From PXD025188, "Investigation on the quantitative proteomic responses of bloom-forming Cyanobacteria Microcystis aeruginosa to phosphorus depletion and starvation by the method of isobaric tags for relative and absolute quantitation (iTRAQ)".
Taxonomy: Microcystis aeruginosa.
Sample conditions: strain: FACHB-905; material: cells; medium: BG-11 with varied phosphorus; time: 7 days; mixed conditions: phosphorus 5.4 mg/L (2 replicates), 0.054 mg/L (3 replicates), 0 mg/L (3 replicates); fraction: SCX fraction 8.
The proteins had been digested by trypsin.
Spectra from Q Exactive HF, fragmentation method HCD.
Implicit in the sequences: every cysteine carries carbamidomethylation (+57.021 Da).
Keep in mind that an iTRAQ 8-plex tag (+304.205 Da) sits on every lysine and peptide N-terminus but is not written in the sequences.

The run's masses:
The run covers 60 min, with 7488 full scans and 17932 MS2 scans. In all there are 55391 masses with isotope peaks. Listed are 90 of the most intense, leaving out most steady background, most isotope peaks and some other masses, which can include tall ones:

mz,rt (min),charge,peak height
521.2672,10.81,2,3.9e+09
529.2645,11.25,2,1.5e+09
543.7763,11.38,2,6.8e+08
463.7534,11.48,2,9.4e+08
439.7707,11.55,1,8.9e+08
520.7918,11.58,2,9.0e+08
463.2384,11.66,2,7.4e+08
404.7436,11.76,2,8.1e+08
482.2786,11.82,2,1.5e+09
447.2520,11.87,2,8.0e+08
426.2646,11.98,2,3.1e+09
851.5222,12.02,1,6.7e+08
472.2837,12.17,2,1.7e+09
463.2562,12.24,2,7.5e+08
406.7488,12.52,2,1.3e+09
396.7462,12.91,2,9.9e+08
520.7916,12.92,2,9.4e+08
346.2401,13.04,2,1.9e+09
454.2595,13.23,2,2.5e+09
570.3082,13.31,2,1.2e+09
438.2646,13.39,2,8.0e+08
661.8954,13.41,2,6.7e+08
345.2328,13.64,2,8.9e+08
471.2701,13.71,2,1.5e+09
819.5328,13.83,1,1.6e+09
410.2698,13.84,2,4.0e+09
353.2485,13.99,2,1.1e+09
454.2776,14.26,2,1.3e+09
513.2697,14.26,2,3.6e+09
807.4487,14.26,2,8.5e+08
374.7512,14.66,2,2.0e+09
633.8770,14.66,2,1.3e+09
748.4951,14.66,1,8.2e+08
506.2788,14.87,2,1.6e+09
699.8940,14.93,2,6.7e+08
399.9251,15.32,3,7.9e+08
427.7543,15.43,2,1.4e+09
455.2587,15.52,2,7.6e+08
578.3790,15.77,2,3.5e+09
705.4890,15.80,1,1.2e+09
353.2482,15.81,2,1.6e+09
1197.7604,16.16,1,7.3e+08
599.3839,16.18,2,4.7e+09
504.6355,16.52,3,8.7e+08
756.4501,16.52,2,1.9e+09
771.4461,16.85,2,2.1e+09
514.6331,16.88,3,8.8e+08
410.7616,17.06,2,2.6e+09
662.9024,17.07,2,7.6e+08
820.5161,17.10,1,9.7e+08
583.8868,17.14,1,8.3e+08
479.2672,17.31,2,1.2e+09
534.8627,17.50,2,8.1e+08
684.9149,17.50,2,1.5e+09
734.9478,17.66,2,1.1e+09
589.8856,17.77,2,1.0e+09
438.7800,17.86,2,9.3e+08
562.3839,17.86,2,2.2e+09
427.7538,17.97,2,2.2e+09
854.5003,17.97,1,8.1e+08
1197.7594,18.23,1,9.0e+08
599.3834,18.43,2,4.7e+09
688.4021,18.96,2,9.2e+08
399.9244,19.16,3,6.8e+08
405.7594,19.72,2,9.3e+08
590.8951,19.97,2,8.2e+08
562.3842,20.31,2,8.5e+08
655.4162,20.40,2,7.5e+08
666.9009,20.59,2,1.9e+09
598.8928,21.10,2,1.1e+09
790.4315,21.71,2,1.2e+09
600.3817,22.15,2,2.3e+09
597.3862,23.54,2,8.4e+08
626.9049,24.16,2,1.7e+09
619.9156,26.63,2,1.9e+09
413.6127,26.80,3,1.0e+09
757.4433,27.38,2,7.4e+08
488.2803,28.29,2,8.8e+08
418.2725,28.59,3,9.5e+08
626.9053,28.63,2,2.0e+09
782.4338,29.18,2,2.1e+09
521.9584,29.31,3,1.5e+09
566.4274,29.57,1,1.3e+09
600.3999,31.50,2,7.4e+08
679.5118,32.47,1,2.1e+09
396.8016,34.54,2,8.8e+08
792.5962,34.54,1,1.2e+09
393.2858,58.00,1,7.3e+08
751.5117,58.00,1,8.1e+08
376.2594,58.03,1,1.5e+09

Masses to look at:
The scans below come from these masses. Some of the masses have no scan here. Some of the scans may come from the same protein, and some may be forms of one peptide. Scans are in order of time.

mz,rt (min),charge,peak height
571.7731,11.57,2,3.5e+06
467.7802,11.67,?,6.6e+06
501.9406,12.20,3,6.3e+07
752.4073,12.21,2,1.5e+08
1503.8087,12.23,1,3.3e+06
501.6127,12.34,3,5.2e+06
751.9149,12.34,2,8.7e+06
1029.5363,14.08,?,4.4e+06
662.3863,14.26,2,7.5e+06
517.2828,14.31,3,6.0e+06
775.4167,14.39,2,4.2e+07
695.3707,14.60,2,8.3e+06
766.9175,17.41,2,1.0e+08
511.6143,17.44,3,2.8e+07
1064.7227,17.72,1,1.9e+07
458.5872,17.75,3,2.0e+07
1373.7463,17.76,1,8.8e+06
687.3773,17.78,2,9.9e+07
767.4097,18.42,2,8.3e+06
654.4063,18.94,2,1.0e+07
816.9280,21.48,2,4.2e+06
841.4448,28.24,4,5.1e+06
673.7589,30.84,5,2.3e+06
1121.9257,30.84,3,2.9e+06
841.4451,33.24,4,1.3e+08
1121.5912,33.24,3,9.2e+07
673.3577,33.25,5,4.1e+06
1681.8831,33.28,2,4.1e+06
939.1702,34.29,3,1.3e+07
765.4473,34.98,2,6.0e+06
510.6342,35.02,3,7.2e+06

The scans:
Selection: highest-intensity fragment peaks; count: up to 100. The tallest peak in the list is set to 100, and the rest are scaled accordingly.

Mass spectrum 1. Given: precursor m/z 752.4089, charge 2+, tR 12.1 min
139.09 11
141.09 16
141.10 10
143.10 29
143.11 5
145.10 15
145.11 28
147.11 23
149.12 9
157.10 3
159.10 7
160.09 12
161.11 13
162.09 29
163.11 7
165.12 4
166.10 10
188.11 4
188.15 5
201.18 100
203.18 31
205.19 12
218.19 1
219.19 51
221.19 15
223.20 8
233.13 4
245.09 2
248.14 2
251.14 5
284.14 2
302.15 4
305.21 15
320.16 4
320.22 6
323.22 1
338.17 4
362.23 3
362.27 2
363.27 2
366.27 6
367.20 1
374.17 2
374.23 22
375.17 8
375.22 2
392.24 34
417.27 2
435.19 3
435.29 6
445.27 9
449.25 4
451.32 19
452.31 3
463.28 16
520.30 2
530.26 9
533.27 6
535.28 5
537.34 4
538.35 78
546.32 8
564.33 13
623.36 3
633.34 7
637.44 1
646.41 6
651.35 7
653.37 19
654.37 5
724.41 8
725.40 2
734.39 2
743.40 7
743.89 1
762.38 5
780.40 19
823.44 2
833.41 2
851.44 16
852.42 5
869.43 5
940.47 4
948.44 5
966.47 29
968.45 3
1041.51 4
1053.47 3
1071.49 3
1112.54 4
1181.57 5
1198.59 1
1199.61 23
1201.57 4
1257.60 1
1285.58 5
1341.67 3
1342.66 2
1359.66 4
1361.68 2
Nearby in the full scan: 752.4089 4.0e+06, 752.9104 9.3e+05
Peak annotations:
451.32 → y_1 +K
538.35 → y_2 +S
653.37 → y_3 +N[+0.9840]
724.41 → y_4 +A
392.24 → b_1 +S
463.28 → b_2 +A
564.33 → b_3 +T
651.35 → b_4 +S
780.40 → b_5 +E
851.44 → b_6 +A
966.47 → b_7 +N[+0.9840]
445.27 → b_2-H2O
546.32 → b_3-H2O
633.34 → b_4-H2O
435.29 → a_2
823.44 → a_6
743.40 → prec-H2O^2
743.89 → prec-NH3^2
305.21 → cleaved tag
Potential peptides: {"SATSEAN[+0.9840]SK": "99%"}

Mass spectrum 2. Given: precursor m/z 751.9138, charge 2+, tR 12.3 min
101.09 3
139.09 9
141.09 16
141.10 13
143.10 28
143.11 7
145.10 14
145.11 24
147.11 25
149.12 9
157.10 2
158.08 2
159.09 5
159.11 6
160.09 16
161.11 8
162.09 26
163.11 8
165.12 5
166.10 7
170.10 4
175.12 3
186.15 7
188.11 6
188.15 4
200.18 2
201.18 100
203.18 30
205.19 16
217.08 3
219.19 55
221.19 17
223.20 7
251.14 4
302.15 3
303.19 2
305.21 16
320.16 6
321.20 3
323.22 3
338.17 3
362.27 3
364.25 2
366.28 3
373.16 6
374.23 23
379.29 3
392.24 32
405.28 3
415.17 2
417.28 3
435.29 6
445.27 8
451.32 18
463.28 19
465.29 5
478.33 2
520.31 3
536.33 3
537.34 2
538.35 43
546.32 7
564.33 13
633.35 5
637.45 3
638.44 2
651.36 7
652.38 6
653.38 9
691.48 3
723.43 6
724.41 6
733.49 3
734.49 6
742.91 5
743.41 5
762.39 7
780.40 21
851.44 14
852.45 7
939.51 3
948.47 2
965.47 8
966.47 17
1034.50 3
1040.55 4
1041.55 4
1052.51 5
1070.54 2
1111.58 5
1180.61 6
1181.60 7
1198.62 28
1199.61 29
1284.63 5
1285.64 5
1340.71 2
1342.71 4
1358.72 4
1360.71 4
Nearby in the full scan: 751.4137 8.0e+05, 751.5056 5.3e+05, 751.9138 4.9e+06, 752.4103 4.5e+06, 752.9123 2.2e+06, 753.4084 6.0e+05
Against scan 1, the neutral mass is about 0.99 Da lighter. Recurring here: scan 1's b_1, b_2, b_3, b_4, b_5, b_6, y_1 and y_2. Shifted by that mass: scan 1's b_7 to 965.47, y_3 to 652.38, y_4 to 723.43.
Peak annotations:
451.32 → y_1 +K
538.35 → y_2 +S
652.38 → y_3 +N
723.43 → y_4 +A
939.51 → y_6 +SE
1040.55 → y_7 +T
1111.58 → y_8 +A
392.24 → b_1 +S
463.28 → b_2 +A
564.33 → b_3 +T
651.36 → b_4 +S
780.40 → b_5 +E
851.44 → b_6 +A
965.47 → b_7 +N
1052.51 → b_8 +S
445.27 → b_2-H2O
546.32 → b_3-H2O
633.35 → b_4-H2O
762.39 → b_5-H2O
1034.50 → b_8-H2O
364.25 → a_1
435.29 → a_2
536.33 → a_3
742.91 → prec-H2O^2
743.41 → prec-NH3^2
305.21 → cleaved tag
1041.55 → y_7 M+1
Potential peptides: {"SATSEANSK": "98%"}

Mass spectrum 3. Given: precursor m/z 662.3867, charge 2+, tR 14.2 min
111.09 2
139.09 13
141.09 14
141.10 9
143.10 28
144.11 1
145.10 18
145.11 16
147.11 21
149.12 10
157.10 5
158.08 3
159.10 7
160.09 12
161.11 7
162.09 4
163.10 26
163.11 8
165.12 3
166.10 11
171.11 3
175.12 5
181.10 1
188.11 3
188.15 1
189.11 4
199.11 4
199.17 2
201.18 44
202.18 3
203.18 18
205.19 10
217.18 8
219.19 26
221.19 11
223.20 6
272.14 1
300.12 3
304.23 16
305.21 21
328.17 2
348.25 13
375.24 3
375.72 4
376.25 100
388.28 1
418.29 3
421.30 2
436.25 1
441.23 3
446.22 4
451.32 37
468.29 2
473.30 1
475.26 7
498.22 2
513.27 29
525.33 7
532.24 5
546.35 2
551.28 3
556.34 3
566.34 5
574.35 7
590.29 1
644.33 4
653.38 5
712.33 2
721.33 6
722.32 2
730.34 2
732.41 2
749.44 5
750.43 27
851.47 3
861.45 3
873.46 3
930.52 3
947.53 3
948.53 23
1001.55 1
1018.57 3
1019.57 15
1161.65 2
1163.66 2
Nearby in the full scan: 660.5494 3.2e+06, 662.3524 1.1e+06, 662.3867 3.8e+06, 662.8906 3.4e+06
Peak annotations:
451.32 → y_1 +K
566.34 → y_2 +N[+0.9840]
653.38 → y_3 +S
750.43 → y_4 +P
375.72 → y_4^2
851.47 → y_5 +T
948.53 → y_6 +P
376.25 → b_1 +A
473.30 → b_2 +P
574.35 → b_3 +T
873.46 → b_6 +PSN[+0.9840]
732.41 → y_4-H2O
930.52 → y_6-H2O
556.34 → b_3-H2O
348.25 → a_1
546.35 → a_3
300.12 → internal-PSN[+0.9840]
498.22 → internal-PTPSN[+0.9840]
305.21 → cleaved tag
Potential peptides: {"APTPSN[+0.9840]K": "99%"}

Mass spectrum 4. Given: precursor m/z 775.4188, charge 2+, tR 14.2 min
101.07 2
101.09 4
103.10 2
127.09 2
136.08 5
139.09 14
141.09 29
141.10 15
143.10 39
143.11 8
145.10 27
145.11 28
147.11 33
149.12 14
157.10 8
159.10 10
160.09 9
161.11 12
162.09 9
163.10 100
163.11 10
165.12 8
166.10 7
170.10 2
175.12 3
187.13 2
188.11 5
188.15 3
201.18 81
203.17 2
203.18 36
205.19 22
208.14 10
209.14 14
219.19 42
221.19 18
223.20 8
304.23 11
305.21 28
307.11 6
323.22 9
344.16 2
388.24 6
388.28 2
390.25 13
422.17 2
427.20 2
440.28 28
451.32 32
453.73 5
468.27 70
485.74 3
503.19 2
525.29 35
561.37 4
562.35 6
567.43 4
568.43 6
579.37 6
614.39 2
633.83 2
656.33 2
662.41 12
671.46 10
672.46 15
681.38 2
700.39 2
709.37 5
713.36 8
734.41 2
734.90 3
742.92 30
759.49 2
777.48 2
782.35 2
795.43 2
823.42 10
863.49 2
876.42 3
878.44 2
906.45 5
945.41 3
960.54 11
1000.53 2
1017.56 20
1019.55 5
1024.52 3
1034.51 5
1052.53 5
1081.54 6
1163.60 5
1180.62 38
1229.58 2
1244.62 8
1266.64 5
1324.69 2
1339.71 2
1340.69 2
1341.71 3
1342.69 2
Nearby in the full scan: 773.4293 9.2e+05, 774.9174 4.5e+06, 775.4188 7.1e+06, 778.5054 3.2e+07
Peak annotations:
451.32 → y_1 +K
579.37 → y_2 +Q
1024.52 → y_6
1081.54 → y_7 +G
468.27 → b_1 +Y
525.29 → b_2 +G
709.37 → b_4 +PS
823.42 → b_5 +N
561.37 → y_2-H2O
562.35 → y_2-NH3
662.41 → y_3-CH4SO
1017.56 → y_7-CH4SO
906.45 → b_6-CH4SO
1034.51 → b_7-CH4SO
440.28 → a_1
681.38 → a_4
795.43 → a_5
742.92 → prec-CH4SO^2
101.07 → immonium Q
136.08 → immonium Y
305.21 → cleaved tag
Potential peptides: {"YGPSNM[+15.9949]QK via the M+1 peak": "99%"}

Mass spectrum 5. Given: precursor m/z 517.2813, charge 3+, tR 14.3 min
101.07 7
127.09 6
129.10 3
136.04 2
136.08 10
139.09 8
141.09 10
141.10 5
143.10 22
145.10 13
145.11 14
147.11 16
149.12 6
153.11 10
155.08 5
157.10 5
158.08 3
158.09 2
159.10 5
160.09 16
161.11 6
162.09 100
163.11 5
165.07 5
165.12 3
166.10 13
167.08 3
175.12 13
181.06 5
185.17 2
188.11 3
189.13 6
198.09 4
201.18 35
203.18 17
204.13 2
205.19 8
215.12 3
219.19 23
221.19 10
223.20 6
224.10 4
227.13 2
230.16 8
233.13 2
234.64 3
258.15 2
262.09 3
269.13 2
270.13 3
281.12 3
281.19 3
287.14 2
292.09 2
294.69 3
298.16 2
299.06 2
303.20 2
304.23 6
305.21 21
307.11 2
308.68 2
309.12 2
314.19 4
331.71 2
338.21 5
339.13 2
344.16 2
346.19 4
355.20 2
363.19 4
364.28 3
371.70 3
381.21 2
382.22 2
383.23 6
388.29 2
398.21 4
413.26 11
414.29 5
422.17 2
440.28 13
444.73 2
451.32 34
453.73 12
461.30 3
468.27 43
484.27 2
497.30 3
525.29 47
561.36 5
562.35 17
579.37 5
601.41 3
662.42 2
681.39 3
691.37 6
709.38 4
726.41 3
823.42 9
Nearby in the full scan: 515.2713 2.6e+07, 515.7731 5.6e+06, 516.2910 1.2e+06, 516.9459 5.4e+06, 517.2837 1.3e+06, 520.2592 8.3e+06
Peak annotations:
451.32 → y_1 +K
579.37 → y_2 +Q
726.41 → y_3 +M[+15.9949]
468.27 → b_1 +Y
525.29 → b_2 +G
709.38 → b_4 +PS
823.42 → b_5 +N
561.36 → y_2-H2O
562.35 → y_2-NH3
691.37 → b_4-H2O
440.28 → a_1
497.30 → a_2
681.39 → a_4
101.07 → immonium Q
136.08 → immonium Y
305.21 → cleaved tag
Potential peptides: {"YGPSNM[+15.9949]QK via the M+1 peak": "99%"}

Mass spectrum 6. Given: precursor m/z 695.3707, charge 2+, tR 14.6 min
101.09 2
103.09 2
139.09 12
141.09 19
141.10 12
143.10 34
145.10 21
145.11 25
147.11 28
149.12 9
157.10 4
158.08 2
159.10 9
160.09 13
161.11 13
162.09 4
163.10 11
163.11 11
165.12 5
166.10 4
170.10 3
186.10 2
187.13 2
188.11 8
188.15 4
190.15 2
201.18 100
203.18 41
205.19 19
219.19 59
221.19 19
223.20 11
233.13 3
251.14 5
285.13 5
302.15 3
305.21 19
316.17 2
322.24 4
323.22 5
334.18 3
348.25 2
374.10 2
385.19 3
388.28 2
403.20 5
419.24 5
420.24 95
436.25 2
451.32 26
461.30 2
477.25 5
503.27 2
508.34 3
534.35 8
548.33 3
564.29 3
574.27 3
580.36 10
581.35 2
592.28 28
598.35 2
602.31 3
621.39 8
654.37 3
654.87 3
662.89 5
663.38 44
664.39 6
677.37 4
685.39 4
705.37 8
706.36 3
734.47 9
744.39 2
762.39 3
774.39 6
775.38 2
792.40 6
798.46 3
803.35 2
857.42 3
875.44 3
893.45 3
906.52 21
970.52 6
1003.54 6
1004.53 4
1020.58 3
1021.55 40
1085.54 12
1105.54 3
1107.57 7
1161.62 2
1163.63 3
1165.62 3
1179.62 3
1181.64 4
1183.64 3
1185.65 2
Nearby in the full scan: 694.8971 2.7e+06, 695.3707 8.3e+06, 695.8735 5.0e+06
Peak annotations:
451.32 → y_1 +K
598.35 → y_2 +M[+15.9949]
685.39 → y_3 +S
798.46 → y_4 +I
970.52 → y_6 +GD
420.24 → b_1 +N[+0.9840]
477.25 → b_2 +G
592.28 → b_3 +D
705.37 → b_4 +I
792.40 → b_5 +S
534.35 → y_2-CH4SO
621.39 → y_3-CH4SO
734.47 → y_4-CH4SO
906.52 → y_6-CH4SO
574.27 → b_3-H2O
774.39 → b_5-H2O
775.38 → b_5-NH3
564.29 → a_3
677.37 → a_4
663.38 → prec-CH4SO^2
305.21 → cleaved tag
Potential peptides: {"N[+0.9840]GDISM[+15.9949]K": "99%"}

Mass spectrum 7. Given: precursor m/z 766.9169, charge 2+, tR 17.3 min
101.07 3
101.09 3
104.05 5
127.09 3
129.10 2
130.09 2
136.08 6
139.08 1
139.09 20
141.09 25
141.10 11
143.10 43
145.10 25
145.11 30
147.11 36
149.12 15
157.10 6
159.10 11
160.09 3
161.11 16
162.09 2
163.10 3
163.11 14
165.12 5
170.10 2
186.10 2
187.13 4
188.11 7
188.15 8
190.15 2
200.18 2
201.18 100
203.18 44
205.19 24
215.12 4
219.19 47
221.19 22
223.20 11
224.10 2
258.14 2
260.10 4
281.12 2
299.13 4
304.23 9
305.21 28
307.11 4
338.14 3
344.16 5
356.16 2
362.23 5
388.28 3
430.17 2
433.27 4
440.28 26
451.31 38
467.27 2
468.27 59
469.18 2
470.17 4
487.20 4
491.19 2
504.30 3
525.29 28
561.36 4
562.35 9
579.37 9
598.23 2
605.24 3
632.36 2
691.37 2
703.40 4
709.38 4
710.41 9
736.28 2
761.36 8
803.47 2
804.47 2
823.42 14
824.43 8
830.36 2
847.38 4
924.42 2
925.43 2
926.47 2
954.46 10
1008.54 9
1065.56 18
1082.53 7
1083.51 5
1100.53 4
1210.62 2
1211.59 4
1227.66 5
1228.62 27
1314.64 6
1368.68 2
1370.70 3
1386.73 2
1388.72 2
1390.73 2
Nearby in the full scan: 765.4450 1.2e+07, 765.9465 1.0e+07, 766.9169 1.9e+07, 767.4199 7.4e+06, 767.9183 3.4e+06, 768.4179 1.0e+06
Peak annotations:
451.31 → y_1 +K
579.37 → y_2 +Q
710.41 → y_3 +M
1008.54 → y_6 +PSN
1065.56 → y_7 +G
468.27 → b_1 +Y
525.29 → b_2 +G
709.38 → b_4 +PS
823.42 → b_5 +N
954.46 → b_6 +M
1082.53 → b_7 +Q
561.36 → y_2-H2O
562.35 → y_2-NH3
691.37 → b_4-H2O
440.28 → a_1
926.47 → a_6
281.12 → internal-PSN-H2O
299.13 → internal-PSN
356.16 → internal-GPSN
430.17 → internal-PSNM
101.07 → immonium Q
104.05 → immonium M
136.08 → immonium Y
305.21 → cleaved tag
Potential peptides: {"YGPSNMQK": "98%"}

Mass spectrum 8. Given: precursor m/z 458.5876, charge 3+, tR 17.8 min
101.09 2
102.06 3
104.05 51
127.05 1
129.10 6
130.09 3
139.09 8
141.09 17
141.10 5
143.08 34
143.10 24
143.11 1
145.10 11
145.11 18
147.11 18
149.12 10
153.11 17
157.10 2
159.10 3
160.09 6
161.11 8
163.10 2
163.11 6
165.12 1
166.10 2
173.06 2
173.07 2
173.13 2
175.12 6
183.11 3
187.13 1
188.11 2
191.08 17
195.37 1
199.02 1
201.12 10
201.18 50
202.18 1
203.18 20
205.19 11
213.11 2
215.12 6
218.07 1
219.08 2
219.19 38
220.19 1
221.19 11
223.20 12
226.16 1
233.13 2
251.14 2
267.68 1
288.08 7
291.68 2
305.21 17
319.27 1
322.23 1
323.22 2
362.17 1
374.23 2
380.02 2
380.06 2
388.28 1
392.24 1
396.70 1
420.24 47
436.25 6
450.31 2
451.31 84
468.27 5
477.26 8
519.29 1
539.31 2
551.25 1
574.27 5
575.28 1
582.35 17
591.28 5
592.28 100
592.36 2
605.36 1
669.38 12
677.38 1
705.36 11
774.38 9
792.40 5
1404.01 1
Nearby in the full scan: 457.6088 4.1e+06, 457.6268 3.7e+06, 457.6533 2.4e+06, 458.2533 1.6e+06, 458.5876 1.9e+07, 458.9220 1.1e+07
Relative to scan 6, this peptide measures about 15.99 Da lighter. The peaks in common include scan 6's b_1, b_2, b_3, b_4, b_5 and y_1. Moved by the same mass: scan 6's y_2 to 582.35, y_3 to 669.38.
Peak annotations:
451.31 → y_1 +K
226.16 → y_1^2
582.35 → y_2 +M
291.68 → y_2^2
669.38 → y_3 +S
420.24 → b_1 +N[+0.9840]
477.26 → b_2 +G
592.28 → b_3 +D
705.36 → b_4 +I
792.40 → b_5 +S
574.27 → b_3-H2O
774.38 → b_5-H2O
392.24 → a_1
677.38 → a_4
173.06 → internal-GD
173.13 → internal-IS-CO
183.11 → internal-IS-H2O
191.08 → internal-SM-CO
201.12 → internal-IS
219.08 → internal-SM
104.05 → immonium M
305.21 → cleaved tag
Potential peptides: {"N[+0.9840]GDISMK": "99%"}

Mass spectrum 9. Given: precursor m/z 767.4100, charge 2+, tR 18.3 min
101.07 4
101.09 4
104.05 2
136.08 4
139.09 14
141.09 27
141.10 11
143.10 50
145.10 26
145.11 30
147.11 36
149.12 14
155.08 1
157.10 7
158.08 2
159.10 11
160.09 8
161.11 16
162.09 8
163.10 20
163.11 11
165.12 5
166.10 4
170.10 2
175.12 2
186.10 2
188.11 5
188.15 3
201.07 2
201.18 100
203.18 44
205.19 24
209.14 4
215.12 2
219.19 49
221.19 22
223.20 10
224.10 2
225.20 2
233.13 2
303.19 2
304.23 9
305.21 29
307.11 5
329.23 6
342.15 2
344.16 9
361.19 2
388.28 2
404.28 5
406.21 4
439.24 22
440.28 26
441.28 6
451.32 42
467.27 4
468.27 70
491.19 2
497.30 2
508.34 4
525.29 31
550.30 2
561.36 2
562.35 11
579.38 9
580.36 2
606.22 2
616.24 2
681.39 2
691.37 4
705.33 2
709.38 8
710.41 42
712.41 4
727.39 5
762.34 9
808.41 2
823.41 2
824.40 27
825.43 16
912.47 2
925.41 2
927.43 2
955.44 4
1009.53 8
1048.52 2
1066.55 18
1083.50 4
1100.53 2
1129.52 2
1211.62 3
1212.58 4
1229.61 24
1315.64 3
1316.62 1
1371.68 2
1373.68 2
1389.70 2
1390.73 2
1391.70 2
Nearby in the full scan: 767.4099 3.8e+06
Relative to scan 7, the neutral mass is about 0.99 Da heavier. The peaks in common include that scan's b_1, b_2, b_4, y_1, y_2 and y_3. Moved by the same mass: that scan's b_5 to 824.40, b_6 to 955.44, b_7 to 1083.50, y_6 to 1009.53, y_7 to 1066.55.
Peak annotations:
451.32 → y_1 +K
579.38 → y_2 +Q
710.41 → y_3 +M
825.43 → y_4 +N[+0.9840]
912.47 → y_5 +S
1009.53 → y_6 +P
1066.55 → y_7 +G
468.27 → b_1 +Y
525.29 → b_2 +G
709.38 → b_4 +PS
824.40 → b_5 +N[+0.9840]
955.44 → b_6 +M
1083.50 → b_7 +Q
561.36 → y_2-H2O
562.35 → y_2-NH3
808.41 → y_4-NH3
1048.52 → y_7-H2O
691.37 → b_4-H2O
440.28 → a_1
497.30 → a_2
681.39 → a_4
101.07 → immonium Q
104.05 → immonium M
136.08 → immonium Y
305.21 → cleaved tag
Potential peptides: {"YGPSN[+0.9840]MQK": "99%"}

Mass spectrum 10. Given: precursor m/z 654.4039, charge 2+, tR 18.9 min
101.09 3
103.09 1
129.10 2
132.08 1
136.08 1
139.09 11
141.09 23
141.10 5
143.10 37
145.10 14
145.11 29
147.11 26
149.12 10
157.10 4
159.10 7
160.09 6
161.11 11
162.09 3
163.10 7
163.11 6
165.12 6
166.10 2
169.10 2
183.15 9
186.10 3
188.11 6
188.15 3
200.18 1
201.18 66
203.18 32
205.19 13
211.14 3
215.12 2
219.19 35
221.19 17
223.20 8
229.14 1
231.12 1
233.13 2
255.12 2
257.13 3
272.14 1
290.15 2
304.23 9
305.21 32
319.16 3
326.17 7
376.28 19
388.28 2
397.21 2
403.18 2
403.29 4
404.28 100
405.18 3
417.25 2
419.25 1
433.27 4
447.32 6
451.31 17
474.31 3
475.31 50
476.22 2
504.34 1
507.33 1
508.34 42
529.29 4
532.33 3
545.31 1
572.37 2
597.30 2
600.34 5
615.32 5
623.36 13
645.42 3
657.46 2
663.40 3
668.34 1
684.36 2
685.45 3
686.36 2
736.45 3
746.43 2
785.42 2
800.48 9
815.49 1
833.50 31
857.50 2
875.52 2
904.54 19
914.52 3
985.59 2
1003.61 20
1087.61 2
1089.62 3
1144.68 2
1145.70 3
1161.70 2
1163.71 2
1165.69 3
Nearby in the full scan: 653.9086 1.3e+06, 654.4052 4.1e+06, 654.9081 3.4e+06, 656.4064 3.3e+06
Peak annotations:
451.31 → y_1 +K
508.34 → y_2 +G
623.36 → y_3 +D
736.45 → y_4 +I
833.50 → y_5 +P
417.25 → y_5^2
904.54 → y_6 +A
404.28 → b_1 +V
475.31 → b_2 +A
572.37 → b_3 +P
685.45 → b_4 +I
800.48 → b_5 +D
857.50 → b_6 +G
815.49 → y_5-H2O
376.28 → a_1
447.32 → a_2
657.46 → a_4
326.17 → internal-PID
397.21 → internal-APID
305.21 → cleaved tag
Potential peptides: {"VAPIDGK": "90%"}

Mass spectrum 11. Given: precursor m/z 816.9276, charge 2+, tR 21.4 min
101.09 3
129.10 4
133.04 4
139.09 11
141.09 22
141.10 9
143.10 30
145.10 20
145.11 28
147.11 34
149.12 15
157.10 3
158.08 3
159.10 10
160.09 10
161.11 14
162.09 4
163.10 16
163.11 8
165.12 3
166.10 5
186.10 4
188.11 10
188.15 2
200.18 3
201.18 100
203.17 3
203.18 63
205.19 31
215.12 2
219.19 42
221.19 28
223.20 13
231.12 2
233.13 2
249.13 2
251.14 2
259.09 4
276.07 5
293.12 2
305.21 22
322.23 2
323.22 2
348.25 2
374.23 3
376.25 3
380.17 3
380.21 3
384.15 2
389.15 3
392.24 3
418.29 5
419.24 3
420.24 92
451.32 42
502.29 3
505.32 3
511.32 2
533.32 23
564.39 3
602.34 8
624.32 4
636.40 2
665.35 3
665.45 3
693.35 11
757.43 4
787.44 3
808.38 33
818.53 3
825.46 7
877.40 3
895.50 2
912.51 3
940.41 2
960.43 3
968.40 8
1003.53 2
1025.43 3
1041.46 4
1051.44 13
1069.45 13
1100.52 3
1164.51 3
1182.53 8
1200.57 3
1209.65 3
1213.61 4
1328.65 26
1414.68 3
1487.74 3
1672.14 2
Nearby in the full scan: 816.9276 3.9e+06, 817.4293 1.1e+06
Peak annotations:
451.32 → y_1 +K
564.39 → y_2 +I
665.45 → y_3 +T
1100.52 → y_6 +CDC
1213.61 → y_7 +L
420.24 → b_1 +D
533.32 → b_2 +L
693.35 → b_3 +C
808.38 → b_4 +D
968.40 → b_5 +C
1069.45 → b_6 +T
1182.53 → b_7 +I
1051.44 → b_6-H2O
1164.51 → b_7-H2O
392.24 → a_1
505.32 → a_2
665.35 → a_3
940.41 → a_5
1041.46 → a_6
389.15 → internal-LCD
133.04 → immonium C(cam)
305.21 → cleaved tag
Potential peptides: {"DLCDCTIK": "99%"}

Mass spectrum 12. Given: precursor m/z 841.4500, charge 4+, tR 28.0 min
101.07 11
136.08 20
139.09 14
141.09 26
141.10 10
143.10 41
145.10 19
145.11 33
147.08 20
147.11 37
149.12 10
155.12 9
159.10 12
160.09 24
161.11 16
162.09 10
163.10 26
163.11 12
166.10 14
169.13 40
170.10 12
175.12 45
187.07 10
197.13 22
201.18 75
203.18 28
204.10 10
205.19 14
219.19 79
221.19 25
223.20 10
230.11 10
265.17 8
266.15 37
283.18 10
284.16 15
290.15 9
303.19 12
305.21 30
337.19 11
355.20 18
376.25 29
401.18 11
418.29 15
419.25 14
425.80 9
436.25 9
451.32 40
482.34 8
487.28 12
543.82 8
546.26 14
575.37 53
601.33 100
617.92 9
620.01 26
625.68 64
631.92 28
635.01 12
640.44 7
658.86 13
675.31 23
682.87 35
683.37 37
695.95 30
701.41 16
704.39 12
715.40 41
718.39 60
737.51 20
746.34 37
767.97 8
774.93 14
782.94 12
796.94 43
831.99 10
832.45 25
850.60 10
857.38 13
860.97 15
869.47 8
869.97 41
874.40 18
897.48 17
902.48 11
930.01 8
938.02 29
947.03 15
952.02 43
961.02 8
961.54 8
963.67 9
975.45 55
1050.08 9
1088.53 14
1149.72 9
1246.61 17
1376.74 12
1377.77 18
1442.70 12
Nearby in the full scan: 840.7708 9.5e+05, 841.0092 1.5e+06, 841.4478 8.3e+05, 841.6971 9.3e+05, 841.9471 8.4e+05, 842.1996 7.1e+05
Peak annotations:
175.12 → y_1 +R
290.15 → y_2 +D
546.26 → y_4 +QQ
675.31 → y_5 +E
746.34 → y_6 +A
874.40 → y_7 +Q
975.45 → y_8 +T
1088.53 → y_9 +I
1246.61 → y_11 +SA
1442.70 → y_13 +PV
376.25 → b_1 +A
658.86 → b_11^2
715.40 → b_12^2 +L
796.94 → b_13^2 +Y
860.97 → b_14^2 +Q
961.02 → b_16^2 +TV
401.18 → y_3-NH3
857.38 → y_7-NH3
902.48 → b_15-H2O^2
952.02 → b_16-H2O^2
1050.08 → b_18-H2O^2
266.15 → internal-PVS-H2O
284.16 → internal-PVS
355.20 → internal-PVSA
101.07 → immonium Q
136.08 → immonium Y
Potential peptides: {"ASGGSSLARPQLYQTVPVSAITQAEQQDR": "90%"}

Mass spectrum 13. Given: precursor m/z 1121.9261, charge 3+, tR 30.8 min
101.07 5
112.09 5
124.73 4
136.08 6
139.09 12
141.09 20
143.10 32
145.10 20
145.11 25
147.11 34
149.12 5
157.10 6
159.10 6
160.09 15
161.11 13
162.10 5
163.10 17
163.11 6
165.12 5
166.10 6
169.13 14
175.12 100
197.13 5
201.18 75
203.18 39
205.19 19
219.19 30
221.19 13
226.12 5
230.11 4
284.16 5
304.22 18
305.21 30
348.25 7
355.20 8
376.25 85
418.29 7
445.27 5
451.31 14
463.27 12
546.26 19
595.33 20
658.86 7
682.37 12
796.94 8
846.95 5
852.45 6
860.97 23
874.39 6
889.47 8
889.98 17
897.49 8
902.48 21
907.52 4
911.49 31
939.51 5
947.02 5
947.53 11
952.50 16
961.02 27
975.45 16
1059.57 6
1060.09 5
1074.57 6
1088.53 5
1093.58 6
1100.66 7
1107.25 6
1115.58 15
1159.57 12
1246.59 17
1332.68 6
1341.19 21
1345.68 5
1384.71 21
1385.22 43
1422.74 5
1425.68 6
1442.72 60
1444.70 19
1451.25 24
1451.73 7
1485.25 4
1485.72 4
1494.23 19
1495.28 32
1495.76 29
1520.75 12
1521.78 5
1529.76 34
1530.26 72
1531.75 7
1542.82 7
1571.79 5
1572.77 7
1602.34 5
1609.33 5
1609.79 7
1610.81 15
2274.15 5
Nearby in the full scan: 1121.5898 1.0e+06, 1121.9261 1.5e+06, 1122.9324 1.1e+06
Peak annotations:
175.12 → y_1 +R
546.26 → y_4 +QQD
874.39 → y_7 +QAE
975.45 → y_8 +T
1088.53 → y_9 +I
1159.57 → y_10 +A
1246.59 → y_11 +S
1345.68 → y_12 +V
1442.72 → y_13 +P
376.25 → b_1 +A
463.27 → b_2 +S
658.86 → b_11^2
796.94 → b_13^2 +LY
860.97 → b_14^2 +Q
911.49 → b_15^2 +T
961.02 → b_16^2 +V
1425.68 → y_13-NH3
1341.19 → y_24-H2O^2
1384.71 → y_25-H2O^2
1385.22 → y_25-NH3^2
1485.25 → y_28-H2O^2
445.27 → b_2-H2O
1074.57 → b_9-NH3
852.45 → b_14-NH3^2
902.48 → b_15-H2O^2
952.50 → b_16-NH3^2
1093.58 → b_19-H2O^2
348.25 → a_1
1115.58 → prec-H2O^3
284.16 → internal-PVS
355.20 → internal-PVSA
101.07 → immonium Q
112.09 → immonium R-NH3
136.08 → immonium Y
Potential peptides: {"ASGGSSLARPQLYQTVPVSAITQAEQQDR via the M+1 peak": "99%"}

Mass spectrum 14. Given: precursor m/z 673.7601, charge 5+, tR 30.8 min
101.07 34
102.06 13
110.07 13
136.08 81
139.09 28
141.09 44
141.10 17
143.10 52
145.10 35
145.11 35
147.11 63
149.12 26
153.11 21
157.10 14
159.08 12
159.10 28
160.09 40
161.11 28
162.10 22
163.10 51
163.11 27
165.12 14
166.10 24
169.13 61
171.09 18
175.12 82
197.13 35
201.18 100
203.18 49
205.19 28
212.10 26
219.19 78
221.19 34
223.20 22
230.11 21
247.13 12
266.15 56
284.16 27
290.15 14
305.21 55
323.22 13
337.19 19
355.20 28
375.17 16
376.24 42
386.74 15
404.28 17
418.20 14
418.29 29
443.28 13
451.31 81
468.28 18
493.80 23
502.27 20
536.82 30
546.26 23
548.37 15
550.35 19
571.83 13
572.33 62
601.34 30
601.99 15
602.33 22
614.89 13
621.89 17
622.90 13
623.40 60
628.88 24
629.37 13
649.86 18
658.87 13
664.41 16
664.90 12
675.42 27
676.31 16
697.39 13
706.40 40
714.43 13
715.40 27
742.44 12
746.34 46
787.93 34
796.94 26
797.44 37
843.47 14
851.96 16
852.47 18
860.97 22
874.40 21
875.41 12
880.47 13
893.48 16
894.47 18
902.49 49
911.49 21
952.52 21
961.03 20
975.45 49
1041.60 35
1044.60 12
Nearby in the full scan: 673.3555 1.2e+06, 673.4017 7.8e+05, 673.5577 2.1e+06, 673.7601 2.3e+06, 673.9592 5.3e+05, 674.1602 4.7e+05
Peak annotations:
175.12 → y_1 +R
290.15 → y_2 +D
418.20 → y_3 +Q
546.26 → y_4 +Q
746.34 → y_6 +AE
874.40 → y_7 +Q
975.45 → y_8 +T
376.24 → b_1 +A
658.87 → b_11^2
715.40 → b_12^2 +L
796.94 → b_13^2 +Y
860.97 → b_14^2 +Q
911.49 → b_15^2 +T
961.03 → b_16^2 +V
649.86 → b_11-H2O^2
706.40 → b_12-H2O^2
787.93 → b_13-H2O^2
851.96 → b_14-H2O^2
902.49 → b_15-H2O^2
266.15 → internal-PVS-H2O
284.16 → internal-PVS
355.20 → internal-PVSA
468.28 → internal-PVSAI
101.07 → immonium Q
102.06 → immonium E
136.08 → immonium Y
305.21 → cleaved tag
797.44 → b_13^2 M+1
852.47 → b_14-H2O^2 M+1
Potential peptides: {"ASGGSSLARPQLYQTVPVSAITQAEQQDR via the M+2 peak": "99%"}

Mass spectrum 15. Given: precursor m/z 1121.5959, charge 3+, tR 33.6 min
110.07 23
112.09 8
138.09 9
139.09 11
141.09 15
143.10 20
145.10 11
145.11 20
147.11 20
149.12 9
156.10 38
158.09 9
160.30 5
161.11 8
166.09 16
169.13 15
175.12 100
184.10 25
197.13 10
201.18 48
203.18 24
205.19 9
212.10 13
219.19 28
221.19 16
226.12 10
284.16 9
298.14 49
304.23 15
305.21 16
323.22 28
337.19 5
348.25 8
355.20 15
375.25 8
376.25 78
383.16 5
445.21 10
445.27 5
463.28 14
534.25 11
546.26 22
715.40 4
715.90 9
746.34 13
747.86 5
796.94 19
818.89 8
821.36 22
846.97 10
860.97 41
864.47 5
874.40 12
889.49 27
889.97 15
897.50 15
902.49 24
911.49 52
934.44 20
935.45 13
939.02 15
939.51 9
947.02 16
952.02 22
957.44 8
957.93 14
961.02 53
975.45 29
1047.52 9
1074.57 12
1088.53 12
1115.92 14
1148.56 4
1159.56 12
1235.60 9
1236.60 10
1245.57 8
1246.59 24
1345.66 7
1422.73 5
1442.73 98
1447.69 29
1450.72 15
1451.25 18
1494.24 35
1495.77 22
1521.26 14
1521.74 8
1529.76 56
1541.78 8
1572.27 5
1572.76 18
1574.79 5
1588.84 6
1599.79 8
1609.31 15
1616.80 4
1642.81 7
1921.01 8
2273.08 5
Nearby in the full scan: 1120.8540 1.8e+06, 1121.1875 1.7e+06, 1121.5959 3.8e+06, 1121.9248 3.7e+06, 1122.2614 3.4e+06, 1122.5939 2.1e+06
The same neutral mass as scan 12, at another charge, but 6 min later. The peaks in common include that scan's y_1, y_4, y_6, y_7, y_8, y_9, y_11 and y_13.
Peak annotations:
175.12 → y_1 +R
546.26 → y_4 +QQD
746.34 → y_6 +AE
874.40 → y_7 +Q
975.45 → y_8 +T
1088.53 → y_9 +I
1159.56 → y_10 +A
1246.59 → y_11 +S
1345.66 → y_12 +V
1442.73 → y_13 +P
1541.78 → y_14 +V
1642.81 → y_15 +T
1450.72 → y_27^2
1494.24 → y_28^2 +S
376.25 → b_1 +A
463.28 → b_2 +S
864.47 → b_7
715.40 → b_12^2
796.94 → b_13^2 +Y
860.97 → b_14^2 +Q
911.49 → b_15^2 +T
1921.01 → b_16 +V
961.02 → b_16^2
158.09 → y_1-NH3
957.44 → y_8-H2O
445.27 → b_2-H2O
1074.57 → b_9-NH3
902.49 → b_15-H2O^2
952.02 → b_16-H2O^2
348.25 → a_1
1115.92 → prec-NH3^3
169.13 → internal-VP-CO
197.13 → internal-VP
226.12 → internal-PQ
284.16 → internal-PVS
355.20 → internal-PVSA
112.09 → immonium R-NH3
305.21 → cleaved tag
Potential peptides: {"ASGGSSLARPQLYQTVPVSAITQAEQQDR": "90%"}

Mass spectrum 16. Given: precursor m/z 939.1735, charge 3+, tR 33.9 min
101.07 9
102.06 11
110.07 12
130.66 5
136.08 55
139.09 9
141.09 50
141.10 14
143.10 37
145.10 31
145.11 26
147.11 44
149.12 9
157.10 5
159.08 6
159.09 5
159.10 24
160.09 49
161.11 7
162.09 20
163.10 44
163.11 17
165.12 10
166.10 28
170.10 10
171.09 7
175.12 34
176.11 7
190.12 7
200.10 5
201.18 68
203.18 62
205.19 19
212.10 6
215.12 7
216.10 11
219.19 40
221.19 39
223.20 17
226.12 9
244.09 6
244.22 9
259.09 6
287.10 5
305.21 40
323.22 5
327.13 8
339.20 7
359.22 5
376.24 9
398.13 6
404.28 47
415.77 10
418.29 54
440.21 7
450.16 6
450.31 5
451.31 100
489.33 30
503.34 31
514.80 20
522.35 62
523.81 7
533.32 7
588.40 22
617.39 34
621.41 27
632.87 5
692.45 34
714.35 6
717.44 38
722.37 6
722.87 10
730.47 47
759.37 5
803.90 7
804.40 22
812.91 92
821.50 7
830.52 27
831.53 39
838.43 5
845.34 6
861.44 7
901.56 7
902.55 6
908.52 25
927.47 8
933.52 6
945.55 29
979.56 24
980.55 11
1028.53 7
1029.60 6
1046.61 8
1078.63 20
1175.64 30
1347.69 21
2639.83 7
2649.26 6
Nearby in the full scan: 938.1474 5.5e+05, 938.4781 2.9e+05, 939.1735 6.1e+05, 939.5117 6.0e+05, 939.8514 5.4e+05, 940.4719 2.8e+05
Peak annotations:
451.31 → y_1 +K
522.35 → y_2 +A
621.41 → y_3 +V
692.45 → y_4 +A
821.50 → y_5 +E
908.52 → y_6 +S
979.56 → y_7 +A
1078.63 → y_8 +V
404.28 → b_1 +V
503.34 → b_2 +V
617.39 → b_3 +N
730.47 → b_4 +I
831.53 → b_5 +T
945.55 → b_6 +N
1046.61 → b_7 +T
1175.64 → b_8 +E
1347.69 → b_10 +GD
927.47 → y_15-NH3^2
287.10 → internal-GDN
102.06 → immonium E
136.08 → immonium Y
305.21 → cleaved tag
Potential peptides: {"VVNITNTEGDNYIVASEAVAK": "99%"}

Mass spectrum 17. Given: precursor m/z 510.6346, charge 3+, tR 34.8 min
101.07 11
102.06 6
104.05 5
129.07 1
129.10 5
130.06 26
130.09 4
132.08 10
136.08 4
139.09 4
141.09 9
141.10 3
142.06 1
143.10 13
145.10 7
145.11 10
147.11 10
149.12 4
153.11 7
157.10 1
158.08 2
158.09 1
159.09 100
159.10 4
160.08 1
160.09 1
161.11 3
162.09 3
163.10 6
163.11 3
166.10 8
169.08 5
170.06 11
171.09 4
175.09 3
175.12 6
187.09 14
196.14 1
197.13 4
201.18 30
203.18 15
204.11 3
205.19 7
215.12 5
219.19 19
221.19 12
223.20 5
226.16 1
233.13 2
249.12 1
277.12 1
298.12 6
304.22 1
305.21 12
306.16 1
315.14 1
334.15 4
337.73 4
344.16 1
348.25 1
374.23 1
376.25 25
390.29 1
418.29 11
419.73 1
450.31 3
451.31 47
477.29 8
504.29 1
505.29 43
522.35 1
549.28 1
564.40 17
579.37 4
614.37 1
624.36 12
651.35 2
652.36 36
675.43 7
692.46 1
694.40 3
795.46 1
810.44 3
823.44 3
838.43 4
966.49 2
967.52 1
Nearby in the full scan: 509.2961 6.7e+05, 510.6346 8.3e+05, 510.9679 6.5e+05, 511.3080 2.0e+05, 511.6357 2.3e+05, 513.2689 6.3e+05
Peak annotations:
451.31 → y_1 +K
226.16 → y_1^2
564.40 → y_2 +L
692.46 → y_3 +Q
376.25 → b_1 +A
505.29 → b_2 +E
652.36 → b_3 +F
838.43 → b_4 +W
966.49 → b_5 +Q
675.43 → y_3-NH3
348.25 → a_1
477.29 → a_2
624.36 → a_3
810.44 → a_4
249.12 → internal-EF-CO
277.12 → internal-EF
306.16 → internal-FW-CO
315.14 → internal-WQ
334.15 → internal-FW
101.07 → immonium Q
102.06 → immonium E
159.09 → immonium W
305.21 → cleaved tag
Potential peptides: {"AEFWQLK": "90%"}

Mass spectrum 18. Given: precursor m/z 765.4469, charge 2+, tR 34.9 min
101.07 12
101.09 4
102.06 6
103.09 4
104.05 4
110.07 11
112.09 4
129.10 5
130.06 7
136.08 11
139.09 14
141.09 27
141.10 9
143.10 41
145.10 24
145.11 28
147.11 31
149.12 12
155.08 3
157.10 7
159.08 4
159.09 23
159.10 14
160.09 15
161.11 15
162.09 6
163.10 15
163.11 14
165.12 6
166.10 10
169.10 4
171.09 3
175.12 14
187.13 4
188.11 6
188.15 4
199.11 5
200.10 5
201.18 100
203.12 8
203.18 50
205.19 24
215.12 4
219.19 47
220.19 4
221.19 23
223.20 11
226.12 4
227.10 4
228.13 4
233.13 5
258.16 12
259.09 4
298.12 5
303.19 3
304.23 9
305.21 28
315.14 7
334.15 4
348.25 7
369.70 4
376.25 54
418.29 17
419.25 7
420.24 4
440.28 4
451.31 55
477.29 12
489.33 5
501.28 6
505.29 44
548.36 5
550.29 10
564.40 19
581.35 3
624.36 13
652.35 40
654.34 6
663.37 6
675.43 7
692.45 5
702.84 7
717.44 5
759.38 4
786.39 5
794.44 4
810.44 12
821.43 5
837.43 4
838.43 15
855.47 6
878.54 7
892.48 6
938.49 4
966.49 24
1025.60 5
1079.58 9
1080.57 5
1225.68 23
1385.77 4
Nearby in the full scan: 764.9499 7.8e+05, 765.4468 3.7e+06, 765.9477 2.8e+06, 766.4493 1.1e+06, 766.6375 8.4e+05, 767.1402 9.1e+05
Same neutral mass as scan 17, in a different charge state and at about the same time. Recurring here: scan 17's b_1, b_2, b_3, b_4, b_5, y_1, y_2 and y_3.
Peak annotations:
451.31 → y_1 +K
564.40 → y_2 +L
692.45 → y_3 +Q
878.54 → y_4 +W
1025.60 → y_5 +F
376.25 → b_1 +A
505.29 → b_2 +E
652.35 → b_3 +F
838.43 → b_4 +W
966.49 → b_5 +Q
1079.58 → b_6 +L
675.43 → y_3-NH3
348.25 → a_1
477.29 → a_2
624.36 → a_3
810.44 → a_4
101.07 → immonium Q
102.06 → immonium E
159.09 → immonium W
305.21 → cleaved tag
Potential peptides: {"AEFWQLK": "85%"}

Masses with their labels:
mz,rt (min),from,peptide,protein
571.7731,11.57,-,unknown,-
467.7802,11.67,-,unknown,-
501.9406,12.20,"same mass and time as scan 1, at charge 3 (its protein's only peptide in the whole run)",SATSEAN[+0.9840]SK,Uncharacterized protein (B0JPM5) (rests on one peptide)
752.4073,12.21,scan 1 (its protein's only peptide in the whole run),SATSEAN[+0.9840]SK,Uncharacterized protein (B0JPM5) (rests on one peptide)
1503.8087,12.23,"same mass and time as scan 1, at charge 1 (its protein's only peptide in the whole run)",SATSEAN[+0.9840]SK,Uncharacterized protein (B0JPM5) (rests on one peptide)
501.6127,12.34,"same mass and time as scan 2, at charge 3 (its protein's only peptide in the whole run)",SATSEANSK,Uncharacterized protein (B0JPM5) (rests on one peptide)
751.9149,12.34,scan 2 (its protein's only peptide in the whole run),SATSEANSK,Uncharacterized protein (B0JPM5) (rests on one peptide)
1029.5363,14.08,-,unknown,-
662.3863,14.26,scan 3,APTPSN[+0.9840]K,apcE
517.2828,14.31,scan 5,YGPSNM[+15.9949]QK via the M+1 peak,apcE
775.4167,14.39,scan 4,YGPSNM[+15.9949]QK via the M+1 peak,apcE
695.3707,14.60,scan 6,N[+0.9840]GDISM[+15.9949]K,apcE
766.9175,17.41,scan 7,YGPSNMQK,apcE
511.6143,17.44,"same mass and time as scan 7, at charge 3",YGPSNMQK,apcE
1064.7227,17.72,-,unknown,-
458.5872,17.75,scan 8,N[+0.9840]GDISMK,apcE
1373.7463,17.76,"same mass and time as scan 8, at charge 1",N[+0.9840]GDISMK,apcE
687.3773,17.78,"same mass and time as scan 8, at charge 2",N[+0.9840]GDISMK,apcE
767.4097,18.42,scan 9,YGPSN[+0.9840]MQK,apcE
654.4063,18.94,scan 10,VAPIDGK,SnoaL-like domain-containing protein (B0JQ98)
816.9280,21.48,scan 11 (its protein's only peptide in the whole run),DLCDCTIK,Uncharacterized protein (B0JVR0) (rests on one peptide)
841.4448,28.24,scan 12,ASGGSSLARPQLYQTVPVSAITQAEQQDR,apcE
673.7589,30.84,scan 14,ASGGSSLARPQLYQTVPVSAITQAEQQDR via the M+2 peak,apcE
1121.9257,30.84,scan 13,ASGGSSLARPQLYQTVPVSAITQAEQQDR via the M+1 peak,apcE
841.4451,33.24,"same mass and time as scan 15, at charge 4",ASGGSSLARPQLYQTVPVSAITQAEQQDR,apcE
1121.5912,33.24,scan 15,ASGGSSLARPQLYQTVPVSAITQAEQQDR,apcE
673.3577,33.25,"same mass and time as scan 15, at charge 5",ASGGSSLARPQLYQTVPVSAITQAEQQDR,apcE
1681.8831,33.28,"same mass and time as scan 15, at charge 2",ASGGSSLARPQLYQTVPVSAITQAEQQDR,apcE
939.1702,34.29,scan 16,VVNITNTEGDNYIVASEAVAK,SnoaL-like domain-containing protein (B0JQ98)
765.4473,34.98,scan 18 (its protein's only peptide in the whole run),AEFWQLK,Haloacid dehalogenase-like hydrolase (B0JLD5) (rests on one peptide)
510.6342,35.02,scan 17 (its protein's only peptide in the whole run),AEFWQLK,Haloacid dehalogenase-like hydrolase (B0JLD5) (rests on one peptide)

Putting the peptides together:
- Scans 3, 4, 5, 6, 7, 8, 9, 12, 13, 14 and 15: 4 peptides of Phycobiliprotein ApcE (apcE, B0JW16). These scans cover residues 5-33, 152-159, 241-247 and 319-325 of its 901 residues.
- Scans 10 and 16: 2 peptides of SnoaL-like domain-containing protein (MAE_07350, B0JQ98). These scans cover residues 87-114 of its 132 residues.